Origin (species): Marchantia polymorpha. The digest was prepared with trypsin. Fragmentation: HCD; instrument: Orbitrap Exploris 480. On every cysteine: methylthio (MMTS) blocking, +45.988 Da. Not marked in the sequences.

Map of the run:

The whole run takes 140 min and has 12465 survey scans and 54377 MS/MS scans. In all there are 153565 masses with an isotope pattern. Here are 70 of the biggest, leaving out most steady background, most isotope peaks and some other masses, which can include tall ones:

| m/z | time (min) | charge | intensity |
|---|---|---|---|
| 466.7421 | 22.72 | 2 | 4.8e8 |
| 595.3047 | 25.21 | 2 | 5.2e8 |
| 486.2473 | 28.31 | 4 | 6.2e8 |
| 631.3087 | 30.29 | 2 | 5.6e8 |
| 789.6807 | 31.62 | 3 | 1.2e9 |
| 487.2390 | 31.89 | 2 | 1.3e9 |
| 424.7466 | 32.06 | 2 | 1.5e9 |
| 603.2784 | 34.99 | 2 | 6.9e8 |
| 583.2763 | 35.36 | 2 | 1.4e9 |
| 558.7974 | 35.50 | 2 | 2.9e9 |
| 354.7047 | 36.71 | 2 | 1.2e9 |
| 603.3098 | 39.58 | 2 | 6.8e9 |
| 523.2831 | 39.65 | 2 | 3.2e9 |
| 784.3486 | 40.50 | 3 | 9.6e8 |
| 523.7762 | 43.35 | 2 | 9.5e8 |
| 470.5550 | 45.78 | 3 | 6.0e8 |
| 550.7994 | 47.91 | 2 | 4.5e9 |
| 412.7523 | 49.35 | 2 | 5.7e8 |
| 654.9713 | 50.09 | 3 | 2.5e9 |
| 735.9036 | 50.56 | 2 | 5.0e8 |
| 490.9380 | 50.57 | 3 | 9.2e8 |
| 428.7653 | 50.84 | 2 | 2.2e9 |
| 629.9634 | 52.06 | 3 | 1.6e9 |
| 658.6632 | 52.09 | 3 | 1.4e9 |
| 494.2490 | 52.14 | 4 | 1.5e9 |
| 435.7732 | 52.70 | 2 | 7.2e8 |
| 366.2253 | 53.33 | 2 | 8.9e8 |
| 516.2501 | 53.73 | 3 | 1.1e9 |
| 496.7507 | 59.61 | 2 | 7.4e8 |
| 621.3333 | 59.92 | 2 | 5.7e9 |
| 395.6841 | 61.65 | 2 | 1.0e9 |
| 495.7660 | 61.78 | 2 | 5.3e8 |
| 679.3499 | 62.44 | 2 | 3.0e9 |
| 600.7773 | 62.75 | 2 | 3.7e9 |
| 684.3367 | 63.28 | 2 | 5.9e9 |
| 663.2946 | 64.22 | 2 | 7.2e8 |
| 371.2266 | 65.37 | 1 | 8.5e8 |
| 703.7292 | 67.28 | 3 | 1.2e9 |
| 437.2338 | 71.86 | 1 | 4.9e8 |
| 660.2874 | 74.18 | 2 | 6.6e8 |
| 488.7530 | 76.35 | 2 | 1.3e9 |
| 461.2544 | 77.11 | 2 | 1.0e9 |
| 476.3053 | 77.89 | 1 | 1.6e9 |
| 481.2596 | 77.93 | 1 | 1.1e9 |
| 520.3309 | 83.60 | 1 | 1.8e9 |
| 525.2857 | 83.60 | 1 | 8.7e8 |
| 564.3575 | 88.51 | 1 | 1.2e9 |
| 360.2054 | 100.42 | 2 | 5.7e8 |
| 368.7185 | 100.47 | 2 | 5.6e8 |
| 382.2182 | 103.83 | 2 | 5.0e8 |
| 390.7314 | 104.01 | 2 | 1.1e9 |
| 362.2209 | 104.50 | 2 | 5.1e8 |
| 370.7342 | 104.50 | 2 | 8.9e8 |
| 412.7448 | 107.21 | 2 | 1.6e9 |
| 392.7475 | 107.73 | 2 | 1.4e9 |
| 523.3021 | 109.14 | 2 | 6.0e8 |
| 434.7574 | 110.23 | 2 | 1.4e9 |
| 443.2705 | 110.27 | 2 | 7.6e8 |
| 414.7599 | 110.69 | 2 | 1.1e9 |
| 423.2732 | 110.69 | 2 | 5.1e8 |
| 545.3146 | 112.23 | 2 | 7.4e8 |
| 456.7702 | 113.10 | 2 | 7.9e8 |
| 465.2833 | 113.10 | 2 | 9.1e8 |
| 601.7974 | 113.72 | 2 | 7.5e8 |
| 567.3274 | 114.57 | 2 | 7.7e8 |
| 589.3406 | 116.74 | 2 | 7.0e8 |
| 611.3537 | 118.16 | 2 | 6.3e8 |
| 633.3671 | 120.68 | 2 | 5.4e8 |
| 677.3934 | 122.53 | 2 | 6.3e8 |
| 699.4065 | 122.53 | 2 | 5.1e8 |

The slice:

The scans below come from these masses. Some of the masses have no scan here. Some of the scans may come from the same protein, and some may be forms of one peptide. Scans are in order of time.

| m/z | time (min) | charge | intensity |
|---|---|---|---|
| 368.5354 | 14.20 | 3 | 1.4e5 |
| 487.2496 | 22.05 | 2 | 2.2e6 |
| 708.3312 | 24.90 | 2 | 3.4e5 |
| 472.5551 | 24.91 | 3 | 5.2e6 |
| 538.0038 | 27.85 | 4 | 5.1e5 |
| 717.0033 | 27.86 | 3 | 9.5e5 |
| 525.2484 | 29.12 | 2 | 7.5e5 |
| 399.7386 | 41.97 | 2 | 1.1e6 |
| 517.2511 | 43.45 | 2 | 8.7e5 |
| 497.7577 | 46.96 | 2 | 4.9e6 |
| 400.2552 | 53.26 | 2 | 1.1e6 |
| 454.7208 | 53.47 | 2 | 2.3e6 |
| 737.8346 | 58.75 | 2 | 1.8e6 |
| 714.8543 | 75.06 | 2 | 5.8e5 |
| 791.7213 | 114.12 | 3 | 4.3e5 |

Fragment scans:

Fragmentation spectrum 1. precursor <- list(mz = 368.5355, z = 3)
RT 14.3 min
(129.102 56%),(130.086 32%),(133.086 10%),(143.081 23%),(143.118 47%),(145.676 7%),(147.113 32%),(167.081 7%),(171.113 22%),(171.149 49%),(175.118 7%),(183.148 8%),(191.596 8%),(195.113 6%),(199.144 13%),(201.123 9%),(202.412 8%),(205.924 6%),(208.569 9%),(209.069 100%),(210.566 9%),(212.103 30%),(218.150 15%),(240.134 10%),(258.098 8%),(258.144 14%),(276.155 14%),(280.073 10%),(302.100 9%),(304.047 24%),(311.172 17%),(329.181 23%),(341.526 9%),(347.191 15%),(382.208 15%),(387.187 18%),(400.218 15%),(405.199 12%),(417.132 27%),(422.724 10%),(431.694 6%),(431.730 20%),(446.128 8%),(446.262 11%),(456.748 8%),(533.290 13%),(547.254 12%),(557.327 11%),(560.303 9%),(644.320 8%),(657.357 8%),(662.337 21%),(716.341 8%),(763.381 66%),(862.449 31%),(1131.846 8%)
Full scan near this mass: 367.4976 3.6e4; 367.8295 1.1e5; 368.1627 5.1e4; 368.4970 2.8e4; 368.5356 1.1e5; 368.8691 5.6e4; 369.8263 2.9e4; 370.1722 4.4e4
First choice: AAVVTEKEEK
Estimated probability: 0.99
Peak annotations:
(129.102 56%) [y1-H2O],(130.086 32%) [y1-NH3],(133.086 10%) [none],(143.081 23%) [b2],(143.118 47%) [none],(145.676 7%) [none],(147.113 32%) [y1],(167.081 7%) [none],(171.113 22%) [none],(171.149 49%) [none],(175.118 7%) [none],(183.148 8%) [none],(191.596 8%) [none],(195.113 6%) [none],(199.144 13%) [none],(201.123 9%) [none],(202.412 8%) [none],(205.924 6%) [none],(208.569 9%) [none],(209.069 100%) [none],(210.566 9%) [none],(212.103 30%) [none],(218.150 15%) [none],(240.134 10%) [none],(258.098 8%) [none],(258.144 14%) [y2-H2O],(276.155 14%) [y2],(280.073 10%) [none],(302.100 9%) [none],(304.047 24%) [none],(311.172 17%) [none],(329.181 23%) [none],(341.526 9%) [none],(347.191 15%) [none],(382.208 15%) [none],(387.187 18%) [y3-H2O],(400.218 15%) [none],(405.199 12%) [y3],(417.132 27%) [none],(422.724 10%) [y7-H2O 2+],(431.694 6%) [none],(431.730 20%) [y7 2+],(446.128 8%) [none],(446.262 11%) [none],(456.748 8%) [none],(533.290 13%) [y4],(547.254 12%) [none],(557.327 11%) [none],(560.303 9%) [none],(644.320 8%) [y5-H2O],(657.357 8%) [none],(662.337 21%) [y5],(716.341 8%) [none],(763.381 66%) [y6],(862.449 31%) [y7],(1131.846 8%) [none]

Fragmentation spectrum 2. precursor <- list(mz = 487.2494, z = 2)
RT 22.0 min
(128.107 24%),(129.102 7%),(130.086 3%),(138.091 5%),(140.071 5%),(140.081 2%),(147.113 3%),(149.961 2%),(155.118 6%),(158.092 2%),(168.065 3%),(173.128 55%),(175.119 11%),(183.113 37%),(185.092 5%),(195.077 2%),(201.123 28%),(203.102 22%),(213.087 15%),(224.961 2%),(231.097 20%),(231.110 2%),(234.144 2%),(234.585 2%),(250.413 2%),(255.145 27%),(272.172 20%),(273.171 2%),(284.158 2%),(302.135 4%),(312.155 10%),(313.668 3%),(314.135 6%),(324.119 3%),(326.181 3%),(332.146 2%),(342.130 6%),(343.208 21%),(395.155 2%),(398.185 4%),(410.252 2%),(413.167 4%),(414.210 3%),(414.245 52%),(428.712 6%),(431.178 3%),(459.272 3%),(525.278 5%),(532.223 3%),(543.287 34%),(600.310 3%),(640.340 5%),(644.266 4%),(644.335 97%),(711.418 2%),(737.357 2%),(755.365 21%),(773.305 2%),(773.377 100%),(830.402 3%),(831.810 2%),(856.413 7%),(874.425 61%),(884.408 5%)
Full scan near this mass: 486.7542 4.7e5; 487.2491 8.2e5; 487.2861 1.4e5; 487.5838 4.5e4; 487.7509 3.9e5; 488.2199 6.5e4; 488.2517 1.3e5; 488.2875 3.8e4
First choice: VTETEAAPR
Estimated probability: 0.99
Peak annotations:
(128.107 24%) [none],(129.102 7%) [none],(130.086 3%) [none],(138.091 5%) [none],(140.071 5%) [none],(140.081 2%) [none],(147.113 3%) [none],(149.961 2%) [none],(155.118 6%) [none],(158.092 2%) [y1-NH3],(168.065 3%) [none],(173.128 55%) [a2],(175.119 11%) [y1],(183.113 37%) [b2-H2O],(185.092 5%) [none],(195.077 2%) [none],(201.123 28%) [b2],(203.102 22%) [internal TE-CO],(213.087 15%) [internal TE-H2O],(224.961 2%) [none],(231.097 20%) [internal TE],(231.110 2%) [none],(234.144 2%) [none],(234.585 2%) [none],(250.413 2%) [none],(255.145 27%) [y2-NH3],(272.172 20%) [y2],(273.171 2%) [none],(284.158 2%) [none],(302.135 4%) [internal TEA],(312.155 10%) [b3-H2O],(313.668 3%) [y6-H2O 2+],(314.135 6%) [internal TET-H2O],(324.119 3%) [none],(326.181 3%) [y3-NH3],(332.146 2%) [internal TET],(342.130 6%) [none],(343.208 21%) [y3],(395.155 2%) [none],(398.185 4%) [none],(410.252 2%) [none],(413.167 4%) [none],(414.210 3%) [none],(414.245 52%) [y4],(428.712 6%) [y8-H2O 2+],(431.178 3%) [internal ETEA],(459.272 3%) [none],(525.278 5%) [y5-H2O],(532.223 3%) [none],(543.287 34%) [y5],(600.310 3%) [none],(640.340 5%) [none],(644.266 4%) [none],(644.335 97%) [y6],(711.418 2%) [none],(737.357 2%) [none],(755.365 21%) [y7-H2O],(773.305 2%) [none],(773.377 100%) [y7],(830.402 3%) [none],(831.810 2%) [none],(856.413 7%) [y8-H2O],(874.425 61%) [y8],(884.408 5%) [none]

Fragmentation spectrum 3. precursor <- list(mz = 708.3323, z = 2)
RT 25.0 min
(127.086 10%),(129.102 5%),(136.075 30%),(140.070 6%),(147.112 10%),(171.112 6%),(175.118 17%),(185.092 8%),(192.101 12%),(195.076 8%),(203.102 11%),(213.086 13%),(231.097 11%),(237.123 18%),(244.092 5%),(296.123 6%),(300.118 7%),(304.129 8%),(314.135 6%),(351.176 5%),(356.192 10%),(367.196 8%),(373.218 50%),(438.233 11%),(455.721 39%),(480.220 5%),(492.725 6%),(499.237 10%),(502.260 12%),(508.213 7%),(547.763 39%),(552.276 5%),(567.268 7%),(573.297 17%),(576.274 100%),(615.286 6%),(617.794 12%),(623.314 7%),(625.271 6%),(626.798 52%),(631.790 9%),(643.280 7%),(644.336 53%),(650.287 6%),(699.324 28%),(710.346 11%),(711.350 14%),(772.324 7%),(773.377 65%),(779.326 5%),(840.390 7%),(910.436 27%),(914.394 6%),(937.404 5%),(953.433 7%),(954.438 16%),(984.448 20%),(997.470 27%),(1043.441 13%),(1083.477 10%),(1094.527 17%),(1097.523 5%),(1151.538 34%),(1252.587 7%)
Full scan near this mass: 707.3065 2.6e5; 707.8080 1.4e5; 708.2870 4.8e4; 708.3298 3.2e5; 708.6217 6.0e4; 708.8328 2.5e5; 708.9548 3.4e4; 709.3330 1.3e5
First choice: YTGPSHEAAEPTR
Estimated probability: 0.99
Peak annotations:
(127.086 10%) [none],(129.102 5%) [none],(136.075 30%) [imm Y],(140.070 6%) [none],(147.112 10%) [none],(171.112 6%) [none],(175.118 17%) [y1],(185.092 8%) [internal PS],(192.101 12%) [none],(195.076 8%) [none],(203.102 11%) [none],(213.086 13%) [none],(231.097 11%) [none],(237.123 18%) [a2],(244.092 5%) [none],(296.123 6%) [none],(300.118 7%) [none],(304.129 8%) [b3-H2O],(314.135 6%) [none],(351.176 5%) [none],(356.192 10%) [y3-NH3],(367.196 8%) [none],(373.218 50%) [y3],(438.233 11%) [none],(455.721 39%) [y8 2+],(480.220 5%) [none],(492.725 6%) [none],(499.237 10%) [y9 2+],(502.260 12%) [y4],(508.213 7%) [none],(547.763 39%) [y10 2+],(552.276 5%) [none],(567.268 7%) [y11-H2O 2+],(573.297 17%) [y5],(576.274 100%) [y11 2+],(615.286 6%) [a6],(617.794 12%) [y12-H2O 2+],(623.314 7%) [none],(625.271 6%) [b6-H2O],(626.798 52%) [y12 2+],(631.790 9%) [none],(643.280 7%) [b6],(644.336 53%) [y6],(650.287 6%) [none],(699.324 28%) [p-H2O 2+],(710.346 11%) [none],(711.350 14%) [none],(772.324 7%) [b7],(773.377 65%) [y7],(779.326 5%) [none],(840.390 7%) [none],(910.436 27%) [y8],(914.394 6%) [b9],(937.404 5%) [none],(953.433 7%) [none],(954.438 16%) [none],(984.448 20%) [none],(997.470 27%) [y9],(1043.441 13%) [b10],(1083.477 10%) [none],(1094.527 17%) [y10],(1097.523 5%) [none],(1151.538 34%) [y11],(1252.587 7%) [y12]

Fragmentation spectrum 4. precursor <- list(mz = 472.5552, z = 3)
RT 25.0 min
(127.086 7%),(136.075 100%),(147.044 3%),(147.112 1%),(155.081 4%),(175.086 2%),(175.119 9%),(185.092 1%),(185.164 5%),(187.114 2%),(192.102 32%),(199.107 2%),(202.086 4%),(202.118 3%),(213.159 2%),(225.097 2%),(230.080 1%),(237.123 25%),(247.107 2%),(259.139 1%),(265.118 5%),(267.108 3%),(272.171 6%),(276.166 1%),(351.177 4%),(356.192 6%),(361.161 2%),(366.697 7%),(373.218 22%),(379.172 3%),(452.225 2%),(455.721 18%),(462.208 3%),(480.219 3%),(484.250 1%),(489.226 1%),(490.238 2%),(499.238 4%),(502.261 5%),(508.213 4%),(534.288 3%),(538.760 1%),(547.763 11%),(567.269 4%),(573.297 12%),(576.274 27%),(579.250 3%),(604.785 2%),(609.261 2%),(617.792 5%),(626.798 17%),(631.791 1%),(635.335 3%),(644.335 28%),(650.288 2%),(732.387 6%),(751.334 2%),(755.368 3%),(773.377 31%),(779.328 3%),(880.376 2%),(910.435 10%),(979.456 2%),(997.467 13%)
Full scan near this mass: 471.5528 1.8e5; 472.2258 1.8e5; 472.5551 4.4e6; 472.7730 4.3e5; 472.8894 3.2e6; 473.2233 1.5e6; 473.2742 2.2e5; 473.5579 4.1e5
Same neutral mass as scan 3, in a different charge state and at about the same time. Shared peaks include that scan's y7, y8, y8 2+, y9, y9 2+, y10 2+, y11 2+ and y12 2+.
First choice: YTGPSHEAAEPTR
Estimated probability: 0.99
Peak annotations:
(127.086 7%) [internal GP-CO],(136.075 100%) [imm Y],(147.044 3%) [none],(147.112 1%) [none],(155.081 4%) [internal GP],(175.086 2%) [none],(175.119 9%) [y1],(185.092 1%) [internal PS],(185.164 5%) [none],(187.114 2%) [y3 2+],(192.102 32%) [none],(199.107 2%) [internal PT],(202.086 4%) [none],(202.118 3%) [none],(213.159 2%) [none],(225.097 2%) [internal SH],(230.080 1%) [none],(237.123 25%) [a2],(247.107 2%) [b2-H2O],(259.139 1%) [y2-NH3],(265.118 5%) [b2],(267.108 3%) [internal HE],(272.171 6%) [none],(276.166 1%) [y2],(351.177 4%) [none],(356.192 6%) [y3-NH3],(361.161 2%) [none],(366.697 7%) [none],(373.218 22%) [y3],(379.172 3%) [internal GPSH],(452.225 2%) [none],(455.721 18%) [y8 2+],(462.208 3%) [none],(480.219 3%) [none],(484.250 1%) [y4-H2O],(489.226 1%) [none],(490.238 2%) [none],(499.238 4%) [y9 2+],(502.261 5%) [y4],(508.213 4%) [none],(534.288 3%) [none],(538.760 1%) [y10-H2O 2+],(547.763 11%) [y10 2+],(567.269 4%) [y11-H2O 2+],(573.297 12%) [y5],(576.274 27%) [y11 2+],(579.250 3%) [none],(604.785 2%) [none],(609.261 2%) [none],(617.792 5%) [y12-H2O 2+],(626.798 17%) [y12 2+],(631.791 1%) [none],(635.335 3%) [none],(644.335 28%) [y6],(650.288 2%) [none],(732.387 6%) [none],(751.334 2%) [none],(755.368 3%) [y7-H2O],(773.377 31%) [y7],(779.328 3%) [none],(880.376 2%) [none],(910.435 10%) [y8],(979.456 2%) [y9-H2O],(997.467 13%) [y9]

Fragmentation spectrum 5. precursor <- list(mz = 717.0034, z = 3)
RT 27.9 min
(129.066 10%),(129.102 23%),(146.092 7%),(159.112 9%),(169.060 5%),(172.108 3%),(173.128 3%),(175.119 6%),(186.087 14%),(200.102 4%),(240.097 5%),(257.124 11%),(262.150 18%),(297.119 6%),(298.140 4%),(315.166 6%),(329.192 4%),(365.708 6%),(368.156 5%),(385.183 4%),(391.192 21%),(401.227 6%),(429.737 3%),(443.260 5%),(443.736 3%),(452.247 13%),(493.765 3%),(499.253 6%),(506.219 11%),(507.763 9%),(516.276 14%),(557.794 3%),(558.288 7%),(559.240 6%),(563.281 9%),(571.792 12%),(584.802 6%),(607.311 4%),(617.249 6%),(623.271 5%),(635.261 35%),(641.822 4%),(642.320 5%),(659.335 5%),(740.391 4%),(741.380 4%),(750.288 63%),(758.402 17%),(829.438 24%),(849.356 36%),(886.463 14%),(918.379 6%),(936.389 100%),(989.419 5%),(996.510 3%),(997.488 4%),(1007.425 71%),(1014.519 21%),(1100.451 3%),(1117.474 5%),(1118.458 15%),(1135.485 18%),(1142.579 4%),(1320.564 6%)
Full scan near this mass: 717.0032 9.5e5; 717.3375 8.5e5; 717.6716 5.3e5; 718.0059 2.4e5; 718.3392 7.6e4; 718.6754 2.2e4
First choice: KADKDTVAGQQASVDEDESR
Estimated probability: 0.99
Peak annotations:
(129.066 10%) [internal AG],(129.102 23%) [none],(146.092 7%) [none],(159.112 9%) [none],(169.060 5%) [none],(172.108 3%) [internal QA-CO],(173.128 3%) [none],(175.119 6%) [y1],(186.087 14%) [internal GQ],(200.102 4%) [internal QA],(240.097 5%) [none],(257.124 11%) [internal QQ],(262.150 18%) [y2],(297.119 6%) [none],(298.140 4%) [b3-NH3],(315.166 6%) [b3],(329.192 4%) [none],(365.708 6%) [none],(368.156 5%) [none],(385.183 4%) [internal AGQQ],(391.192 21%) [y3],(401.227 6%) [none],(429.737 3%) [none],(443.260 5%) [b4],(443.736 3%) [b9 2+],(452.247 13%) [none],(493.765 3%) [none],(499.253 6%) [b10-NH3 2+],(506.219 11%) [y4],(507.763 9%) [b10 2+],(516.276 14%) [none],(557.794 3%) [none],(558.288 7%) [b5],(559.240 6%) [y10-H2O 2+],(563.281 9%) [b11-NH3 2+],(571.792 12%) [b11 2+],(584.802 6%) [none],(607.311 4%) [b12 2+],(617.249 6%) [y5-H2O],(623.271 5%) [y11-H2O 2+],(635.261 35%) [y5],(641.822 4%) [b13-H2O 2+],(642.320 5%) [b13-H2O 2+ isotope],(659.335 5%) [b6],(740.391 4%) [b7-H2O],(741.380 4%) [b7-NH3],(750.288 63%) [y6],(758.402 17%) [b7],(829.438 24%) [b8],(849.356 36%) [y7],(886.463 14%) [b9],(918.379 6%) [y8-H2O],(936.389 100%) [y8],(989.419 5%) [y9-H2O],(996.510 3%) [b10-H2O],(997.488 4%) [b10-NH3],(1007.425 71%) [y9],(1014.519 21%) [b10],(1100.451 3%) [none],(1117.474 5%) [y10-H2O],(1118.458 15%) [y10-NH3],(1135.485 18%) [y10],(1142.579 4%) [b11],(1320.564 6%) [y12]

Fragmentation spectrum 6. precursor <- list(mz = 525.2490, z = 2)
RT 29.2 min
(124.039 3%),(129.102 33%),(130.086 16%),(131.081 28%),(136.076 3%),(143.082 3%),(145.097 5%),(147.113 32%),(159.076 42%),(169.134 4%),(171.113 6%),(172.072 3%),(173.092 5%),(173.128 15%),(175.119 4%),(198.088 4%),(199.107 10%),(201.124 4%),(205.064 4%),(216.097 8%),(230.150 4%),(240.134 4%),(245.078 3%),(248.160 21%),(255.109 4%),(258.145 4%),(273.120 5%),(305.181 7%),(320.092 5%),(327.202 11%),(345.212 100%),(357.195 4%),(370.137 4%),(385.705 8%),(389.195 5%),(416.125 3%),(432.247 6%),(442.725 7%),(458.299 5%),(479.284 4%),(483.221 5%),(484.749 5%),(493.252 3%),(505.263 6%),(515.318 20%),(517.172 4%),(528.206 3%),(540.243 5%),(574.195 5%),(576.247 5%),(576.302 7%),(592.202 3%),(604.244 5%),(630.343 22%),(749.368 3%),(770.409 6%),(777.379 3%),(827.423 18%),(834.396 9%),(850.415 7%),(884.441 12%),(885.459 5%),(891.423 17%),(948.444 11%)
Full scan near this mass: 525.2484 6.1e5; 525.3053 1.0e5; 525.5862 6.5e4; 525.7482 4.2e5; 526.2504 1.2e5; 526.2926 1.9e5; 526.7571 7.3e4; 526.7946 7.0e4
First choice: TGGGM(+15.99)DGLPTK
Estimated probability: 0.99
Peak annotations:
(124.039 3%) [none],(129.102 33%) [y1-H2O],(130.086 16%) [y1-NH3],(131.081 28%) [a2],(136.076 3%) [none],(143.082 3%) [none],(145.097 5%) [none],(147.113 32%) [y1],(159.076 42%) [b2],(169.134 4%) [none],(171.113 6%) [internal GL],(172.072 3%) [internal GGG],(173.092 5%) [none],(173.128 15%) [none],(175.119 4%) [none],(198.088 4%) [b3-H2O],(199.107 10%) [internal PT],(201.124 4%) [none],(205.064 4%) [internal GM(+15.99)],(216.097 8%) [b3],(230.150 4%) [y2-H2O],(240.134 4%) [none],(245.078 3%) [none],(248.160 21%) [y2],(255.109 4%) [b4-H2O],(258.145 4%) [none],(273.120 5%) [b4],(305.181 7%) [none],(320.092 5%) [internal GM(+15.99)D],(327.202 11%) [y3-H2O],(345.212 100%) [y3],(357.195 4%) [y7-CH4SO 2+],(370.137 4%) [none],(385.705 8%) [none],(389.195 5%) [y7 2+],(416.125 3%) [none],(432.247 6%) [none],(442.725 7%) [none],(458.299 5%) [y4],(479.284 4%) [none],(483.221 5%) [none],(484.749 5%) [none],(493.252 3%) [p-CH4SO 2+],(505.263 6%) [none],(515.318 20%) [y5],(517.172 4%) [b6-H2O],(528.206 3%) [b7-CH4SO],(540.243 5%) [none],(574.195 5%) [b7-H2O],(576.247 5%) [none],(576.302 7%) [none],(592.202 3%) [b7],(604.244 5%) [none],(630.343 22%) [y6],(749.368 3%) [none],(770.409 6%) [none],(777.379 3%) [y7],(827.423 18%) [y9-CH4SO],(834.396 9%) [y8],(850.415 7%) [none],(884.441 12%) [y10-CH4SO],(885.459 5%) [none],(891.423 17%) [y9],(948.444 11%) [y10]

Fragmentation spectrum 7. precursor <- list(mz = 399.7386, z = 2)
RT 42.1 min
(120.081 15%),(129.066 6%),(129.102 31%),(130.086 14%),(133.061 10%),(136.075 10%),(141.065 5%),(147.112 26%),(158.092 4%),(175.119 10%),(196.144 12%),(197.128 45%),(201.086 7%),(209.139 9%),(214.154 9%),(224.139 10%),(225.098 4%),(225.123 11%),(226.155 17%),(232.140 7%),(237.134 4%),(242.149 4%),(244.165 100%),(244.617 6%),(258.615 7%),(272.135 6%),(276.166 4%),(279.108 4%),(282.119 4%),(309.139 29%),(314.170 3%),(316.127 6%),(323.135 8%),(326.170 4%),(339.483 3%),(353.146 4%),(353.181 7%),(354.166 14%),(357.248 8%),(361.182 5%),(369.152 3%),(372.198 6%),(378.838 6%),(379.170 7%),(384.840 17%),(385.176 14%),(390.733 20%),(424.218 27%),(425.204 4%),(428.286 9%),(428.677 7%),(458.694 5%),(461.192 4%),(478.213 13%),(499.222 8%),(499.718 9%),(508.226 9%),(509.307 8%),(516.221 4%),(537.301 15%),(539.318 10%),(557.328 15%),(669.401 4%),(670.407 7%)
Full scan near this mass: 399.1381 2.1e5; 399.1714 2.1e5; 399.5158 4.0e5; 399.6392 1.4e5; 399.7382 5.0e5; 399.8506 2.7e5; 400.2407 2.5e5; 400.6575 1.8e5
First choice: QLEALPK
Estimated probability: 0.99
Peak annotations:
(120.081 15%) [none],(129.066 6%) [none],(129.102 31%) [y1-H2O],(130.086 14%) [y1-NH3],(133.061 10%) [none],(136.075 10%) [none],(141.065 5%) [none],(147.112 26%) [y1],(158.092 4%) [none],(175.119 10%) [none],(196.144 12%) [none],(197.128 45%) [none],(201.086 7%) [internal EA],(209.139 9%) [none],(214.154 9%) [a2],(224.139 10%) [b2-H2O],(225.098 4%) [none],(225.123 11%) [b2-NH3],(226.155 17%) [y2-H2O],(232.140 7%) [none],(237.134 4%) [none],(242.149 4%) [b2],(244.165 100%) [y2],(244.617 6%) [none],(258.615 7%) [none],(272.135 6%) [none],(276.166 4%) [none],(279.108 4%) [none],(282.119 4%) [none],(309.139 29%) [none],(314.170 3%) [internal LEA],(316.127 6%) [none],(323.135 8%) [none],(326.170 4%) [none],(339.483 3%) [none],(353.146 4%) [none],(353.181 7%) [b3-H2O],(354.166 14%) [b3-NH3],(357.248 8%) [y3],(361.182 5%) [none],(369.152 3%) [none],(372.198 6%) [none],(378.838 6%) [none],(379.170 7%) [none],(384.840 17%) [none],(385.176 14%) [none],(390.733 20%) [p-H2O 2+],(424.218 27%) [b4-H2O],(425.204 4%) [b4-NH3],(428.286 9%) [y4],(428.677 7%) [none],(458.694 5%) [none],(461.192 4%) [none],(478.213 13%) [none],(499.222 8%) [none],(499.718 9%) [none],(508.226 9%) [none],(509.307 8%) [none],(516.221 4%) [none],(537.301 15%) [b5-H2O],(539.318 10%) [y5-H2O],(557.328 15%) [y5],(669.401 4%) [none],(670.407 7%) [y6]

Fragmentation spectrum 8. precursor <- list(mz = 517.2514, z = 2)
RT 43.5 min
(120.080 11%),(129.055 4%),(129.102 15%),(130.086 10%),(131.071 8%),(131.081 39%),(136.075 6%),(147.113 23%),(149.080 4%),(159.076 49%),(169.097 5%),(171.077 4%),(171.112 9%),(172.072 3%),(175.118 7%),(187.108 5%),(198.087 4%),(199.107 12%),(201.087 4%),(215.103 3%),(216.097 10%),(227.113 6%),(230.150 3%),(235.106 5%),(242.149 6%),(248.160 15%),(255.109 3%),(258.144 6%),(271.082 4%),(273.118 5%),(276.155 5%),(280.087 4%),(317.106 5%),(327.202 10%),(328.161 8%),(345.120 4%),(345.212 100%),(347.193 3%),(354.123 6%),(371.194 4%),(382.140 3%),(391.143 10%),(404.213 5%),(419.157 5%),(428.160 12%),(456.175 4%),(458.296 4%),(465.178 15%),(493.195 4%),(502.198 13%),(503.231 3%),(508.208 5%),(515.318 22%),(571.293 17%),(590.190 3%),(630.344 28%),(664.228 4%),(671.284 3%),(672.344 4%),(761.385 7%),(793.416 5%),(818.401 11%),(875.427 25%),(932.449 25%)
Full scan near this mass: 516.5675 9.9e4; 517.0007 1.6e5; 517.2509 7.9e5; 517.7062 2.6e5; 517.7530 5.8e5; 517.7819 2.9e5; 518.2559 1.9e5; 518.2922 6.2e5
Compared with scan 6, this peptide measures about 16.00 Da lighter. The peaks in common include that scan's b3, b4, y1, y2, y3, y4, y5 and y6. Shifted by that mass: scan 6's y7 to 761.385, y8 to 818.401, y9 to 875.427, y10 to 932.449.
First choice: TGGGMDGLPTK
Estimated probability: 0.99
Peak annotations:
(120.080 11%) [none],(129.055 4%) [none],(129.102 15%) [y1-H2O],(130.086 10%) [y1-NH3],(131.071 8%) [none],(131.081 39%) [a2],(136.075 6%) [none],(147.113 23%) [y1],(149.080 4%) [none],(159.076 49%) [b2],(169.097 5%) [none],(171.077 4%) [none],(171.112 9%) [internal GL],(172.072 3%) [internal GGG],(175.118 7%) [none],(187.108 5%) [none],(198.087 4%) [b3-H2O],(199.107 12%) [internal PT],(201.087 4%) [none],(215.103 3%) [none],(216.097 10%) [b3],(227.113 6%) [none],(230.150 3%) [y2-H2O],(235.106 5%) [none],(242.149 6%) [none],(248.160 15%) [y2],(255.109 3%) [b4-H2O],(258.144 6%) [none],(271.082 4%) [none],(273.118 5%) [b4],(276.155 5%) [none],(280.087 4%) [none],(317.106 5%) [none],(327.202 10%) [y3-H2O],(328.161 8%) [none],(345.120 4%) [none],(345.212 100%) [y3],(347.193 3%) [none],(354.123 6%) [none],(371.194 4%) [none],(382.140 3%) [none],(391.143 10%) [none],(404.213 5%) [none],(419.157 5%) [none],(428.160 12%) [none],(456.175 4%) [none],(458.296 4%) [y4],(465.178 15%) [none],(493.195 4%) [none],(502.198 13%) [none],(503.231 3%) [none],(508.208 5%) [none],(515.318 22%) [y5],(571.293 17%) [none],(590.190 3%) [none],(630.344 28%) [y6],(664.228 4%) [none],(671.284 3%) [b8-H2O],(672.344 4%) [none],(761.385 7%) [y7],(793.416 5%) [none],(818.401 11%) [y8],(875.427 25%) [y9],(932.449 25%) [y10]

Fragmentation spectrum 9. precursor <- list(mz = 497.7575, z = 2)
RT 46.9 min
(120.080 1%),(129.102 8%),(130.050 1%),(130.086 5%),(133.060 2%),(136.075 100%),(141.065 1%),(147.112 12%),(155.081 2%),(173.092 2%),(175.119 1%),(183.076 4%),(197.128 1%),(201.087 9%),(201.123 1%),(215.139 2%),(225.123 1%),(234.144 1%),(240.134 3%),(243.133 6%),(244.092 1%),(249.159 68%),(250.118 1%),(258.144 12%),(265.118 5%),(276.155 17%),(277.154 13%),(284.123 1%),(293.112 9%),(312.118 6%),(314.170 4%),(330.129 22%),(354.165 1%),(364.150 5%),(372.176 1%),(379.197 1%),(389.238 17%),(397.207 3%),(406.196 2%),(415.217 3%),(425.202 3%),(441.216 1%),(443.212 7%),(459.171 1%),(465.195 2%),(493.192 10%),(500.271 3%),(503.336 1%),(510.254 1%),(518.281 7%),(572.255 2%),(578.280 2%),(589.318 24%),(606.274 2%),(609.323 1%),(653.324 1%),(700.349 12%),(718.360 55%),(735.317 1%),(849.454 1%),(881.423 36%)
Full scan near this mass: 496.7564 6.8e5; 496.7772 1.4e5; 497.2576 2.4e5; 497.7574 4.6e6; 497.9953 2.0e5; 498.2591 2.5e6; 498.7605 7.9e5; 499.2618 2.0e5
First choice: LYEAEIEK
Estimated probability: 0.99
Peak annotations:
(120.080 1%) [none],(129.102 8%) [y1-H2O],(130.050 1%) [none],(130.086 5%) [y1-NH3],(133.060 2%) [none],(136.075 100%) [imm Y],(141.065 1%) [none],(147.112 12%) [y1],(155.081 2%) [none],(173.092 2%) [internal EA-CO],(175.119 1%) [none],(183.076 4%) [internal EA-H2O],(197.128 1%) [none],(201.087 9%) [internal EA],(201.123 1%) [none],(215.139 2%) [internal EI-CO],(225.123 1%) [internal EI-H2O],(234.144 1%) [none],(240.134 3%) [none],(243.133 6%) [internal EI],(244.092 1%) [none],(249.159 68%) [a2],(250.118 1%) [none],(258.144 12%) [y2-H2O],(265.118 5%) [internal YE-CO],(276.155 17%) [y2],(277.154 13%) [b2],(284.123 1%) [none],(293.112 9%) [internal YE],(312.118 6%) [internal EAE-H2O],(314.170 4%) [internal AEI],(330.129 22%) [internal EAE],(354.165 1%) [internal EIE-H2O],(364.150 5%) [internal YEA],(372.176 1%) [internal EIE],(379.197 1%) [none],(389.238 17%) [y3],(397.207 3%) [none],(406.196 2%) [b3],(415.217 3%) [none],(425.202 3%) [none],(441.216 1%) [y7 2+],(443.212 7%) [internal EAEI],(459.171 1%) [none],(465.195 2%) [none],(493.192 10%) [internal YEAE],(500.271 3%) [y4-H2O],(503.336 1%) [none],(510.254 1%) [none],(518.281 7%) [y4],(572.255 2%) [none],(578.280 2%) [a5],(589.318 24%) [y5],(606.274 2%) [b5],(609.323 1%) [none],(653.324 1%) [none],(700.349 12%) [y6-H2O],(718.360 55%) [y6],(735.317 1%) [none],(849.454 1%) [none],(881.423 36%) [y7]

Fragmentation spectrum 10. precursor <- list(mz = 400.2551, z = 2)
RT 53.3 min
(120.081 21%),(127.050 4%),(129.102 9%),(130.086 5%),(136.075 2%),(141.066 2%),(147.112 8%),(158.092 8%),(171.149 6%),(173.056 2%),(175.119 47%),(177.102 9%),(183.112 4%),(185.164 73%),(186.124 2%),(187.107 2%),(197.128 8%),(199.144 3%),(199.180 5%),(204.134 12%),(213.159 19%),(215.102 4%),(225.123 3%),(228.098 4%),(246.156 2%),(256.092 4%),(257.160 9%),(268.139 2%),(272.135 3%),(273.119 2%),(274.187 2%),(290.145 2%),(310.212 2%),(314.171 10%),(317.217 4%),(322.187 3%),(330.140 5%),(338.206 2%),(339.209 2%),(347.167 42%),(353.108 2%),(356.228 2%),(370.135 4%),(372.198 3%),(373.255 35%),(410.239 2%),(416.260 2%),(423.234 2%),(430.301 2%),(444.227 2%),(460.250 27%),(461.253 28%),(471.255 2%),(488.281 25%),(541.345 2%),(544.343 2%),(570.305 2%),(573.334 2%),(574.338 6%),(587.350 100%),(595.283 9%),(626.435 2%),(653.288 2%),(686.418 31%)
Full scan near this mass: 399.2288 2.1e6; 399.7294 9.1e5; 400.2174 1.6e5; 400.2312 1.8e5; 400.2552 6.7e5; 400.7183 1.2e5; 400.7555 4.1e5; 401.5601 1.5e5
First choice: IVVDVVR
Estimated probability: 0.99
Peak annotations:
(120.081 21%) [none],(127.050 4%) [none],(129.102 9%) [none],(130.086 5%) [none],(136.075 2%) [none],(141.066 2%) [none],(147.112 8%) [none],(158.092 8%) [y1-NH3],(171.149 6%) [internal VV-CO],(173.056 2%) [none],(175.119 47%) [y1],(177.102 9%) [none],(183.112 4%) [none],(185.164 73%) [a2],(186.124 2%) [none],(187.107 2%) [internal VD-CO],(197.128 8%) [none],(199.144 3%) [internal VV],(199.180 5%) [none],(204.134 12%) [none],(213.159 19%) [b2],(215.102 4%) [internal VD],(225.123 3%) [none],(228.098 4%) [none],(246.156 2%) [none],(256.092 4%) [none],(257.160 9%) [y2-NH3],(268.139 2%) [none],(272.135 3%) [none],(273.119 2%) [none],(274.187 2%) [y2],(290.145 2%) [none],(310.212 2%) [none],(314.171 10%) [internal VVD],(317.217 4%) [none],(322.187 3%) [none],(330.140 5%) [none],(338.206 2%) [none],(339.209 2%) [none],(347.167 42%) [none],(353.108 2%) [none],(356.228 2%) [y3-NH3],(370.135 4%) [none],(372.198 3%) [none],(373.255 35%) [y3],(410.239 2%) [none],(416.260 2%) [none],(423.234 2%) [none],(430.301 2%) [none],(444.227 2%) [none],(460.250 27%) [none],(461.253 28%) [none],(471.255 2%) [y4-NH3],(488.281 25%) [y4],(541.345 2%) [none],(544.343 2%) [none],(570.305 2%) [none],(573.334 2%) [none],(574.338 6%) [none],(587.350 100%) [y5],(595.283 9%) [none],(626.435 2%) [none],(653.288 2%) [none],(686.418 31%) [y6]

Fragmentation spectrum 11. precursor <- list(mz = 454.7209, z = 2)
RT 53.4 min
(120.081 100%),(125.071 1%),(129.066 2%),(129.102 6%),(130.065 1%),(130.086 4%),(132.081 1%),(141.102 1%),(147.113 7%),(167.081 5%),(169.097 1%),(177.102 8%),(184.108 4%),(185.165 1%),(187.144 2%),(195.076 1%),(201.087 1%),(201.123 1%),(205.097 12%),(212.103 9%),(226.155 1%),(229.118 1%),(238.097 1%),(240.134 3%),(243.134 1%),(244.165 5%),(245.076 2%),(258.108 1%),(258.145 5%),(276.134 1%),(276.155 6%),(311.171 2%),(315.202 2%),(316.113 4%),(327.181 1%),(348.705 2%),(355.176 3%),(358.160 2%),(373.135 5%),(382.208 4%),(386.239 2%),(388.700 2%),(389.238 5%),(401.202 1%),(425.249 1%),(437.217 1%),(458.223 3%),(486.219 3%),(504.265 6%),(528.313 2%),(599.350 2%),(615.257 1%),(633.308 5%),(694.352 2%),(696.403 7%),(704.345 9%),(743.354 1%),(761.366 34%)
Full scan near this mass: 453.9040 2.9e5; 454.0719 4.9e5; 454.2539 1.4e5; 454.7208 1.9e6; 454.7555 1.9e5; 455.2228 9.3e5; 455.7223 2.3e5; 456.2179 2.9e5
First choice: FGAEDLEK
Estimated probability: 0.99
Peak annotations:
(120.081 100%) [imm F],(125.071 1%) [none],(129.066 2%) [internal GA],(129.102 6%) [y1-H2O],(130.065 1%) [none],(130.086 4%) [y1-NH3],(132.081 1%) [none],(141.102 1%) [none],(147.113 7%) [y1],(167.081 5%) [none],(169.097 1%) [none],(177.102 8%) [a2],(184.108 4%) [none],(185.165 1%) [none],(187.144 2%) [none],(195.076 1%) [none],(201.087 1%) [internal AE],(201.123 1%) [internal DL-CO],(205.097 12%) [b2],(212.103 9%) [none],(226.155 1%) [none],(229.118 1%) [internal DL],(238.097 1%) [none],(240.134 3%) [none],(243.134 1%) [internal LE],(244.165 5%) [none],(245.076 2%) [internal ED],(258.108 1%) [internal GAE],(258.145 5%) [y2-H2O],(276.134 1%) [b3],(276.155 6%) [y2],(311.171 2%) [none],(315.202 2%) [none],(316.113 4%) [internal AED],(327.181 1%) [none],(348.705 2%) [none],(355.176 3%) [none],(358.160 2%) [internal EDL],(373.135 5%) [internal GAED],(382.208 4%) [none],(386.239 2%) [none],(388.700 2%) [none],(389.238 5%) [y3],(401.202 1%) [none],(425.249 1%) [none],(437.217 1%) [none],(458.223 3%) [none],(486.219 3%) [none],(504.265 6%) [y4],(528.313 2%) [none],(599.350 2%) [none],(615.257 1%) [none],(633.308 5%) [y5],(694.352 2%) [none],(696.403 7%) [none],(704.345 9%) [y6],(743.354 1%) [y7-H2O],(761.366 34%) [y7]

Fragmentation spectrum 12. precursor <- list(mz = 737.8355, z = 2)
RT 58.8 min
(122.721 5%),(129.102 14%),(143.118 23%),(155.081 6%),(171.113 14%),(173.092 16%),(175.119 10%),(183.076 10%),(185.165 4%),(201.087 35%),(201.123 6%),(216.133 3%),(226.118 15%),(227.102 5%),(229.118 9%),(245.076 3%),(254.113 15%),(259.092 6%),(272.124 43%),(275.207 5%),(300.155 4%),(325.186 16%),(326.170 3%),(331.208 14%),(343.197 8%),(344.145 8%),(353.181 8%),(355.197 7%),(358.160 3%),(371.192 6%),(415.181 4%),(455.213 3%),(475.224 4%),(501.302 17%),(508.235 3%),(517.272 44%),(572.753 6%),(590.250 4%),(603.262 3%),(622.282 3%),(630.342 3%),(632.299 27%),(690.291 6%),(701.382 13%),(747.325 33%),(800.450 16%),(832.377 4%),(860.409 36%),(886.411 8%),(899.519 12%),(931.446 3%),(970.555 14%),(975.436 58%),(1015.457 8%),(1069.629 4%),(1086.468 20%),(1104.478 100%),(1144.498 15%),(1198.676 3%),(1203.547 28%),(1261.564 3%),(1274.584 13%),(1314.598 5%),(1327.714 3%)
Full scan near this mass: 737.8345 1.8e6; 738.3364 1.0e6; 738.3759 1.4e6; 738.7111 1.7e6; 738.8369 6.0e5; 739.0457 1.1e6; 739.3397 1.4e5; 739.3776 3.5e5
First choice: EAAVEDLDDGEGVR
Estimated probability: 0.99
Peak annotations:
(122.721 5%) [none],(129.102 14%) [none],(143.118 23%) [internal AV-CO],(155.081 6%) [none],(171.113 14%) [internal AV],(173.092 16%) [a2],(175.119 10%) [y1],(183.076 10%) [b2-H2O],(185.165 4%) [none],(201.087 35%) [b2],(201.123 6%) [internal VE-CO],(216.133 3%) [none],(226.118 15%) [none],(227.102 5%) [none],(229.118 9%) [internal VE],(245.076 3%) [internal ED],(254.113 15%) [b3-H2O],(259.092 6%) [none],(272.124 43%) [b3],(275.207 5%) [none],(300.155 4%) [internal AVE],(325.186 16%) [none],(326.170 3%) [none],(331.208 14%) [y3],(343.197 8%) [a4],(344.145 8%) [internal VED],(353.181 8%) [b4-H2O],(355.197 7%) [none],(358.160 3%) [internal EDL],(371.192 6%) [b4],(415.181 4%) [internal AVED],(455.213 3%) [none],(475.224 4%) [none],(501.302 17%) [none],(508.235 3%) [none],(517.272 44%) [y5],(572.753 6%) [none],(590.250 4%) [none],(603.262 3%) [none],(622.282 3%) [none],(630.342 3%) [none],(632.299 27%) [y6],(690.291 6%) [none],(701.382 13%) [none],(747.325 33%) [y7],(800.450 16%) [none],(832.377 4%) [none],(860.409 36%) [y8],(886.411 8%) [none],(899.519 12%) [none],(931.446 3%) [none],(970.555 14%) [none],(975.436 58%) [y9],(1015.457 8%) [none],(1069.629 4%) [none],(1086.468 20%) [y10-H2O],(1104.478 100%) [y10],(1144.498 15%) [none],(1198.676 3%) [none],(1203.547 28%) [y11],(1261.564 3%) [none],(1274.584 13%) [y12],(1314.598 5%) [none],(1327.714 3%) [none]
Probable second peptide in the scan: SKEEESPVEEVAVVAEPEKK (3+), giving 216.133 b2, 275.207 y2, 501.302 y4, 603.262 b5, 630.342 y5, 690.291 b6, 701.382 y6, 800.450 y7, 886.411 b8, 899.519 y8, 970.555 y9, 1015.457 b9, 1069.629 y10, 1144.498 b10, 1314.598 b12, 1327.714 y12

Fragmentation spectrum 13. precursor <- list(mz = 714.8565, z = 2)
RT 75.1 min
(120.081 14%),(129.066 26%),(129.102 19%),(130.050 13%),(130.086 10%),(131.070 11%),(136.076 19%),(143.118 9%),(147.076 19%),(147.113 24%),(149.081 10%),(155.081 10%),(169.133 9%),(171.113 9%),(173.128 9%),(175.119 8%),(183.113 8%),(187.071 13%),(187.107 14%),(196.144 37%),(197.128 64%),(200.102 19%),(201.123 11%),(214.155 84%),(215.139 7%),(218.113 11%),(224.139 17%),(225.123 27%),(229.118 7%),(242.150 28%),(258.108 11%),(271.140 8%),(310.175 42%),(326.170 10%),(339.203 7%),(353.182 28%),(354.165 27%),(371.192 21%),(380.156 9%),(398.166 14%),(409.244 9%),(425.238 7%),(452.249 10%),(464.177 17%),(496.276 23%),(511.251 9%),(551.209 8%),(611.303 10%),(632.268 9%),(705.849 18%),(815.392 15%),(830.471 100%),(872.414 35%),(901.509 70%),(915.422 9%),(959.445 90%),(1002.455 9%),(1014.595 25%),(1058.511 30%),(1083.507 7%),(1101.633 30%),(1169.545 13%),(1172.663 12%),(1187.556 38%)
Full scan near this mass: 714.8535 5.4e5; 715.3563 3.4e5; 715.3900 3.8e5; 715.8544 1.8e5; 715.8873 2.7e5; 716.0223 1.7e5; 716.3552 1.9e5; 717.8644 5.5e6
First choice: QIEVSGGFDSVYK
Estimated probability: 0.90
Peak annotations:
(120.081 14%) [imm F],(129.066 26%) [none],(129.102 19%) [y1-H2O],(130.050 13%) [none],(130.086 10%) [y1-NH3],(131.070 11%) [none],(136.076 19%) [imm Y],(143.118 9%) [none],(147.076 19%) [none],(147.113 24%) [y1],(149.081 10%) [none],(155.081 10%) [none],(169.133 9%) [none],(171.113 9%) [none],(173.128 9%) [none],(175.119 8%) [none],(183.113 8%) [none],(187.071 13%) [none],(187.107 14%) [internal VS],(196.144 37%) [none],(197.128 64%) [none],(200.102 19%) [none],(201.123 11%) [internal EV-CO],(214.155 84%) [a2],(215.139 7%) [none],(218.113 11%) [none],(224.139 17%) [b2-H2O],(225.123 27%) [b2-NH3],(229.118 7%) [internal EV],(242.150 28%) [b2],(258.108 11%) [none],(271.140 8%) [none],(310.175 42%) [y2],(326.170 10%) [none],(339.203 7%) [none],(353.182 28%) [b3-H2O],(354.165 27%) [b3-NH3],(371.192 21%) [b3],(380.156 9%) [none],(398.166 14%) [none],(409.244 9%) [y3],(425.238 7%) [none],(452.249 10%) [b4-H2O],(464.177 17%) [none],(496.276 23%) [y4],(511.251 9%) [none],(551.209 8%) [none],(611.303 10%) [y5],(632.268 9%) [none],(705.849 18%) [p-H2O 2+],(815.392 15%) [y7],(830.471 100%) [none],(872.414 35%) [y8],(901.509 70%) [none],(915.422 9%) [b9-H2O],(959.445 90%) [y9],(1002.455 9%) [b10-H2O],(1014.595 25%) [none],(1058.511 30%) [y10],(1083.507 7%) [none],(1101.633 30%) [none],(1169.545 13%) [y11-H2O],(1172.663 12%) [none],(1187.556 38%) [y11]

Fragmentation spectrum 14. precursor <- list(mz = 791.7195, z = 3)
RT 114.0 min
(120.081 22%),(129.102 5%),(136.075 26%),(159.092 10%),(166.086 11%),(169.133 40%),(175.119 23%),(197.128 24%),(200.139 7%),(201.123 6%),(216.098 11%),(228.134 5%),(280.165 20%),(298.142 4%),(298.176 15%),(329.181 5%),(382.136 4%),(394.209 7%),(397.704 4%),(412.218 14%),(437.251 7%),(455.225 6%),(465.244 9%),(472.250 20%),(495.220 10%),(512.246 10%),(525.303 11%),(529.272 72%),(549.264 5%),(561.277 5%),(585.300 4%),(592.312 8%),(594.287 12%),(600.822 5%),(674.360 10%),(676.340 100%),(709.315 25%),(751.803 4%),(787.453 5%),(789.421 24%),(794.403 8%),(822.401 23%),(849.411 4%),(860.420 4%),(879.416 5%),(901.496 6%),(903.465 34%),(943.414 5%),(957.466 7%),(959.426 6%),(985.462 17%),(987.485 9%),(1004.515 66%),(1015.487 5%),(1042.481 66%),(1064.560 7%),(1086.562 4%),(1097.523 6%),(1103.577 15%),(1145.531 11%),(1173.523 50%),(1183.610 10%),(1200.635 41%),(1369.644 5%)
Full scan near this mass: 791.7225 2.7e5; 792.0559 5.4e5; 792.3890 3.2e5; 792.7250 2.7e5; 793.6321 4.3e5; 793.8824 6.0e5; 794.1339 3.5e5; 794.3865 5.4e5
First choice: VDIHEDLYGMPVTNLFGPAER
Estimated probability: 0.99
Peak annotations:
(120.081 22%) [imm F],(129.102 5%) [none],(136.075 26%) [imm Y],(159.092 10%) [none],(166.086 11%) [none],(169.133 40%) [internal PV-CO],(175.119 23%) [y1],(197.128 24%) [internal PV],(200.139 7%) [internal NL-CO],(201.123 6%) [internal VT],(216.098 11%) [internal TN],(228.134 5%) [internal NL],(280.165 20%) [internal PVT-H2O],(298.142 4%) [internal PAE],(298.176 15%) [internal PVT],(329.181 5%) [internal TNL],(382.136 4%) [internal HED],(394.209 7%) [none],(397.704 4%) [none],(412.218 14%) [internal PVTN],(437.251 7%) [a4],(455.225 6%) [y4-NH3],(465.244 9%) [b4],(472.250 20%) [y4],(495.220 10%) [internal DIHE],(512.246 10%) [y5-NH3],(525.303 11%) [internal PVTNL],(529.272 72%) [y5],(549.264 5%) [none],(561.277 5%) [none],(585.300 4%) [none],(592.312 8%) [y11-NH3 2+],(594.287 12%) [b5],(600.822 5%) [y11 2+],(674.360 10%) [none],(676.340 100%) [y6],(709.315 25%) [b6],(751.803 4%) [none],(787.453 5%) [none],(789.421 24%) [y7],(794.403 8%) [a7],(822.401 23%) [b7],(849.411 4%) [b15 2+],(860.420 4%) [none],(879.416 5%) [none],(901.496 6%) [none],(903.465 34%) [y8],(943.414 5%) [none],(957.466 7%) [a8],(959.426 6%) [none],(985.462 17%) [b8],(987.485 9%) [y9-NH3],(1004.515 66%) [y9],(1015.487 5%) [none],(1042.481 66%) [b9],(1064.560 7%) [none],(1086.562 4%) [y10-NH3],(1097.523 6%) [none],(1103.577 15%) [y10],(1145.531 11%) [a10],(1173.523 50%) [b10],(1183.610 10%) [y11-NH3],(1200.635 41%) [y11],(1369.644 5%) [b12]

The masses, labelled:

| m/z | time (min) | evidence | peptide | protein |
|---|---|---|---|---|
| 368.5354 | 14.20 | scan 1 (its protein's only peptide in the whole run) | AAVVTEKEEK | Fungal lipase-type domain-containing protein (A0A176WHD8) (rests on one peptide) |
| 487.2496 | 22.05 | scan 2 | VTETEAAPR | Eukaryotic translation initiation factor 3 subunit C (A0A176WN22) |
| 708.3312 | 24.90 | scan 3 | YTGPSHEAAEPTR | Rab-GAP TBC domain-containing protein (A0A679DY03) |
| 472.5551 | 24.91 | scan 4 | YTGPSHEAAEPTR | Rab-GAP TBC domain-containing protein (A0A679DY03) |
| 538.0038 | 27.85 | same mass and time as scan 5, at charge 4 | KADKDTVAGQQASVDEDESR | Uncharacterized protein (A0AAF6AMJ4) |
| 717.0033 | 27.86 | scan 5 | KADKDTVAGQQASVDEDESR | Uncharacterized protein (A0AAF6AMJ4) |
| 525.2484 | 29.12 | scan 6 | TGGGM(+15.99)DGLPTK | Eukaryotic translation initiation factor 3 subunit C (A0A176WN22) |
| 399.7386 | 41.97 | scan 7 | QLEALPK | Rab-GAP TBC domain-containing protein (A0A679DY03) |
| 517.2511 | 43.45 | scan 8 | TGGGMDGLPTK | Eukaryotic translation initiation factor 3 subunit C (A0A176WN22) |
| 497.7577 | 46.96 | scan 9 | LYEAEIEK | Eukaryotic translation initiation factor 3 subunit C (A0A176WN22) |
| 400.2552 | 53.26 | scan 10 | IVVDVVR | Rab-GAP TBC domain-containing protein (A0A679DY03) |
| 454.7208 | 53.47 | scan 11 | FGAEDLEK | Exocyst subunit Exo70 family protein (A0A176VR95) |
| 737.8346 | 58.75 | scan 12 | EAAVEDLDDGEGVR | Uncharacterized protein (A0AAF6AMJ4) |
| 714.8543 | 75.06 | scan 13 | QIEVSGGFDSVYK | Rab-GAP TBC domain-containing protein (A0A679DY03) |
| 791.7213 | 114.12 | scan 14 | VDIHEDLYGMPVTNLFGPAER | Rab-GAP TBC domain-containing protein (A0A679DY03) |

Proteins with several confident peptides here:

- Scans 2, 6, 8 and 9: 3 peptides of Eukaryotic translation initiation factor 3 subunit C (AXG93_1247s1120, A0A176WN22). These scans cover residues 110-118, 165-172 and 836-846 of its 981 residues.
- Scans 3, 4, 7, 10, 13 and 14: 5 peptides of Rab-GAP TBC domain-containing protein (Mp_zg01250, A0A679DY03). These scans cover residues 198-244, 397-403 and 483-489 of its 731 residues.
- Scans 5 and 12: 2 peptides of Uncharacterized protein (Mp_1g07380, A0AAF6AMJ4). These scans cover residues 149-162 and 405-424 of its 3308 residues.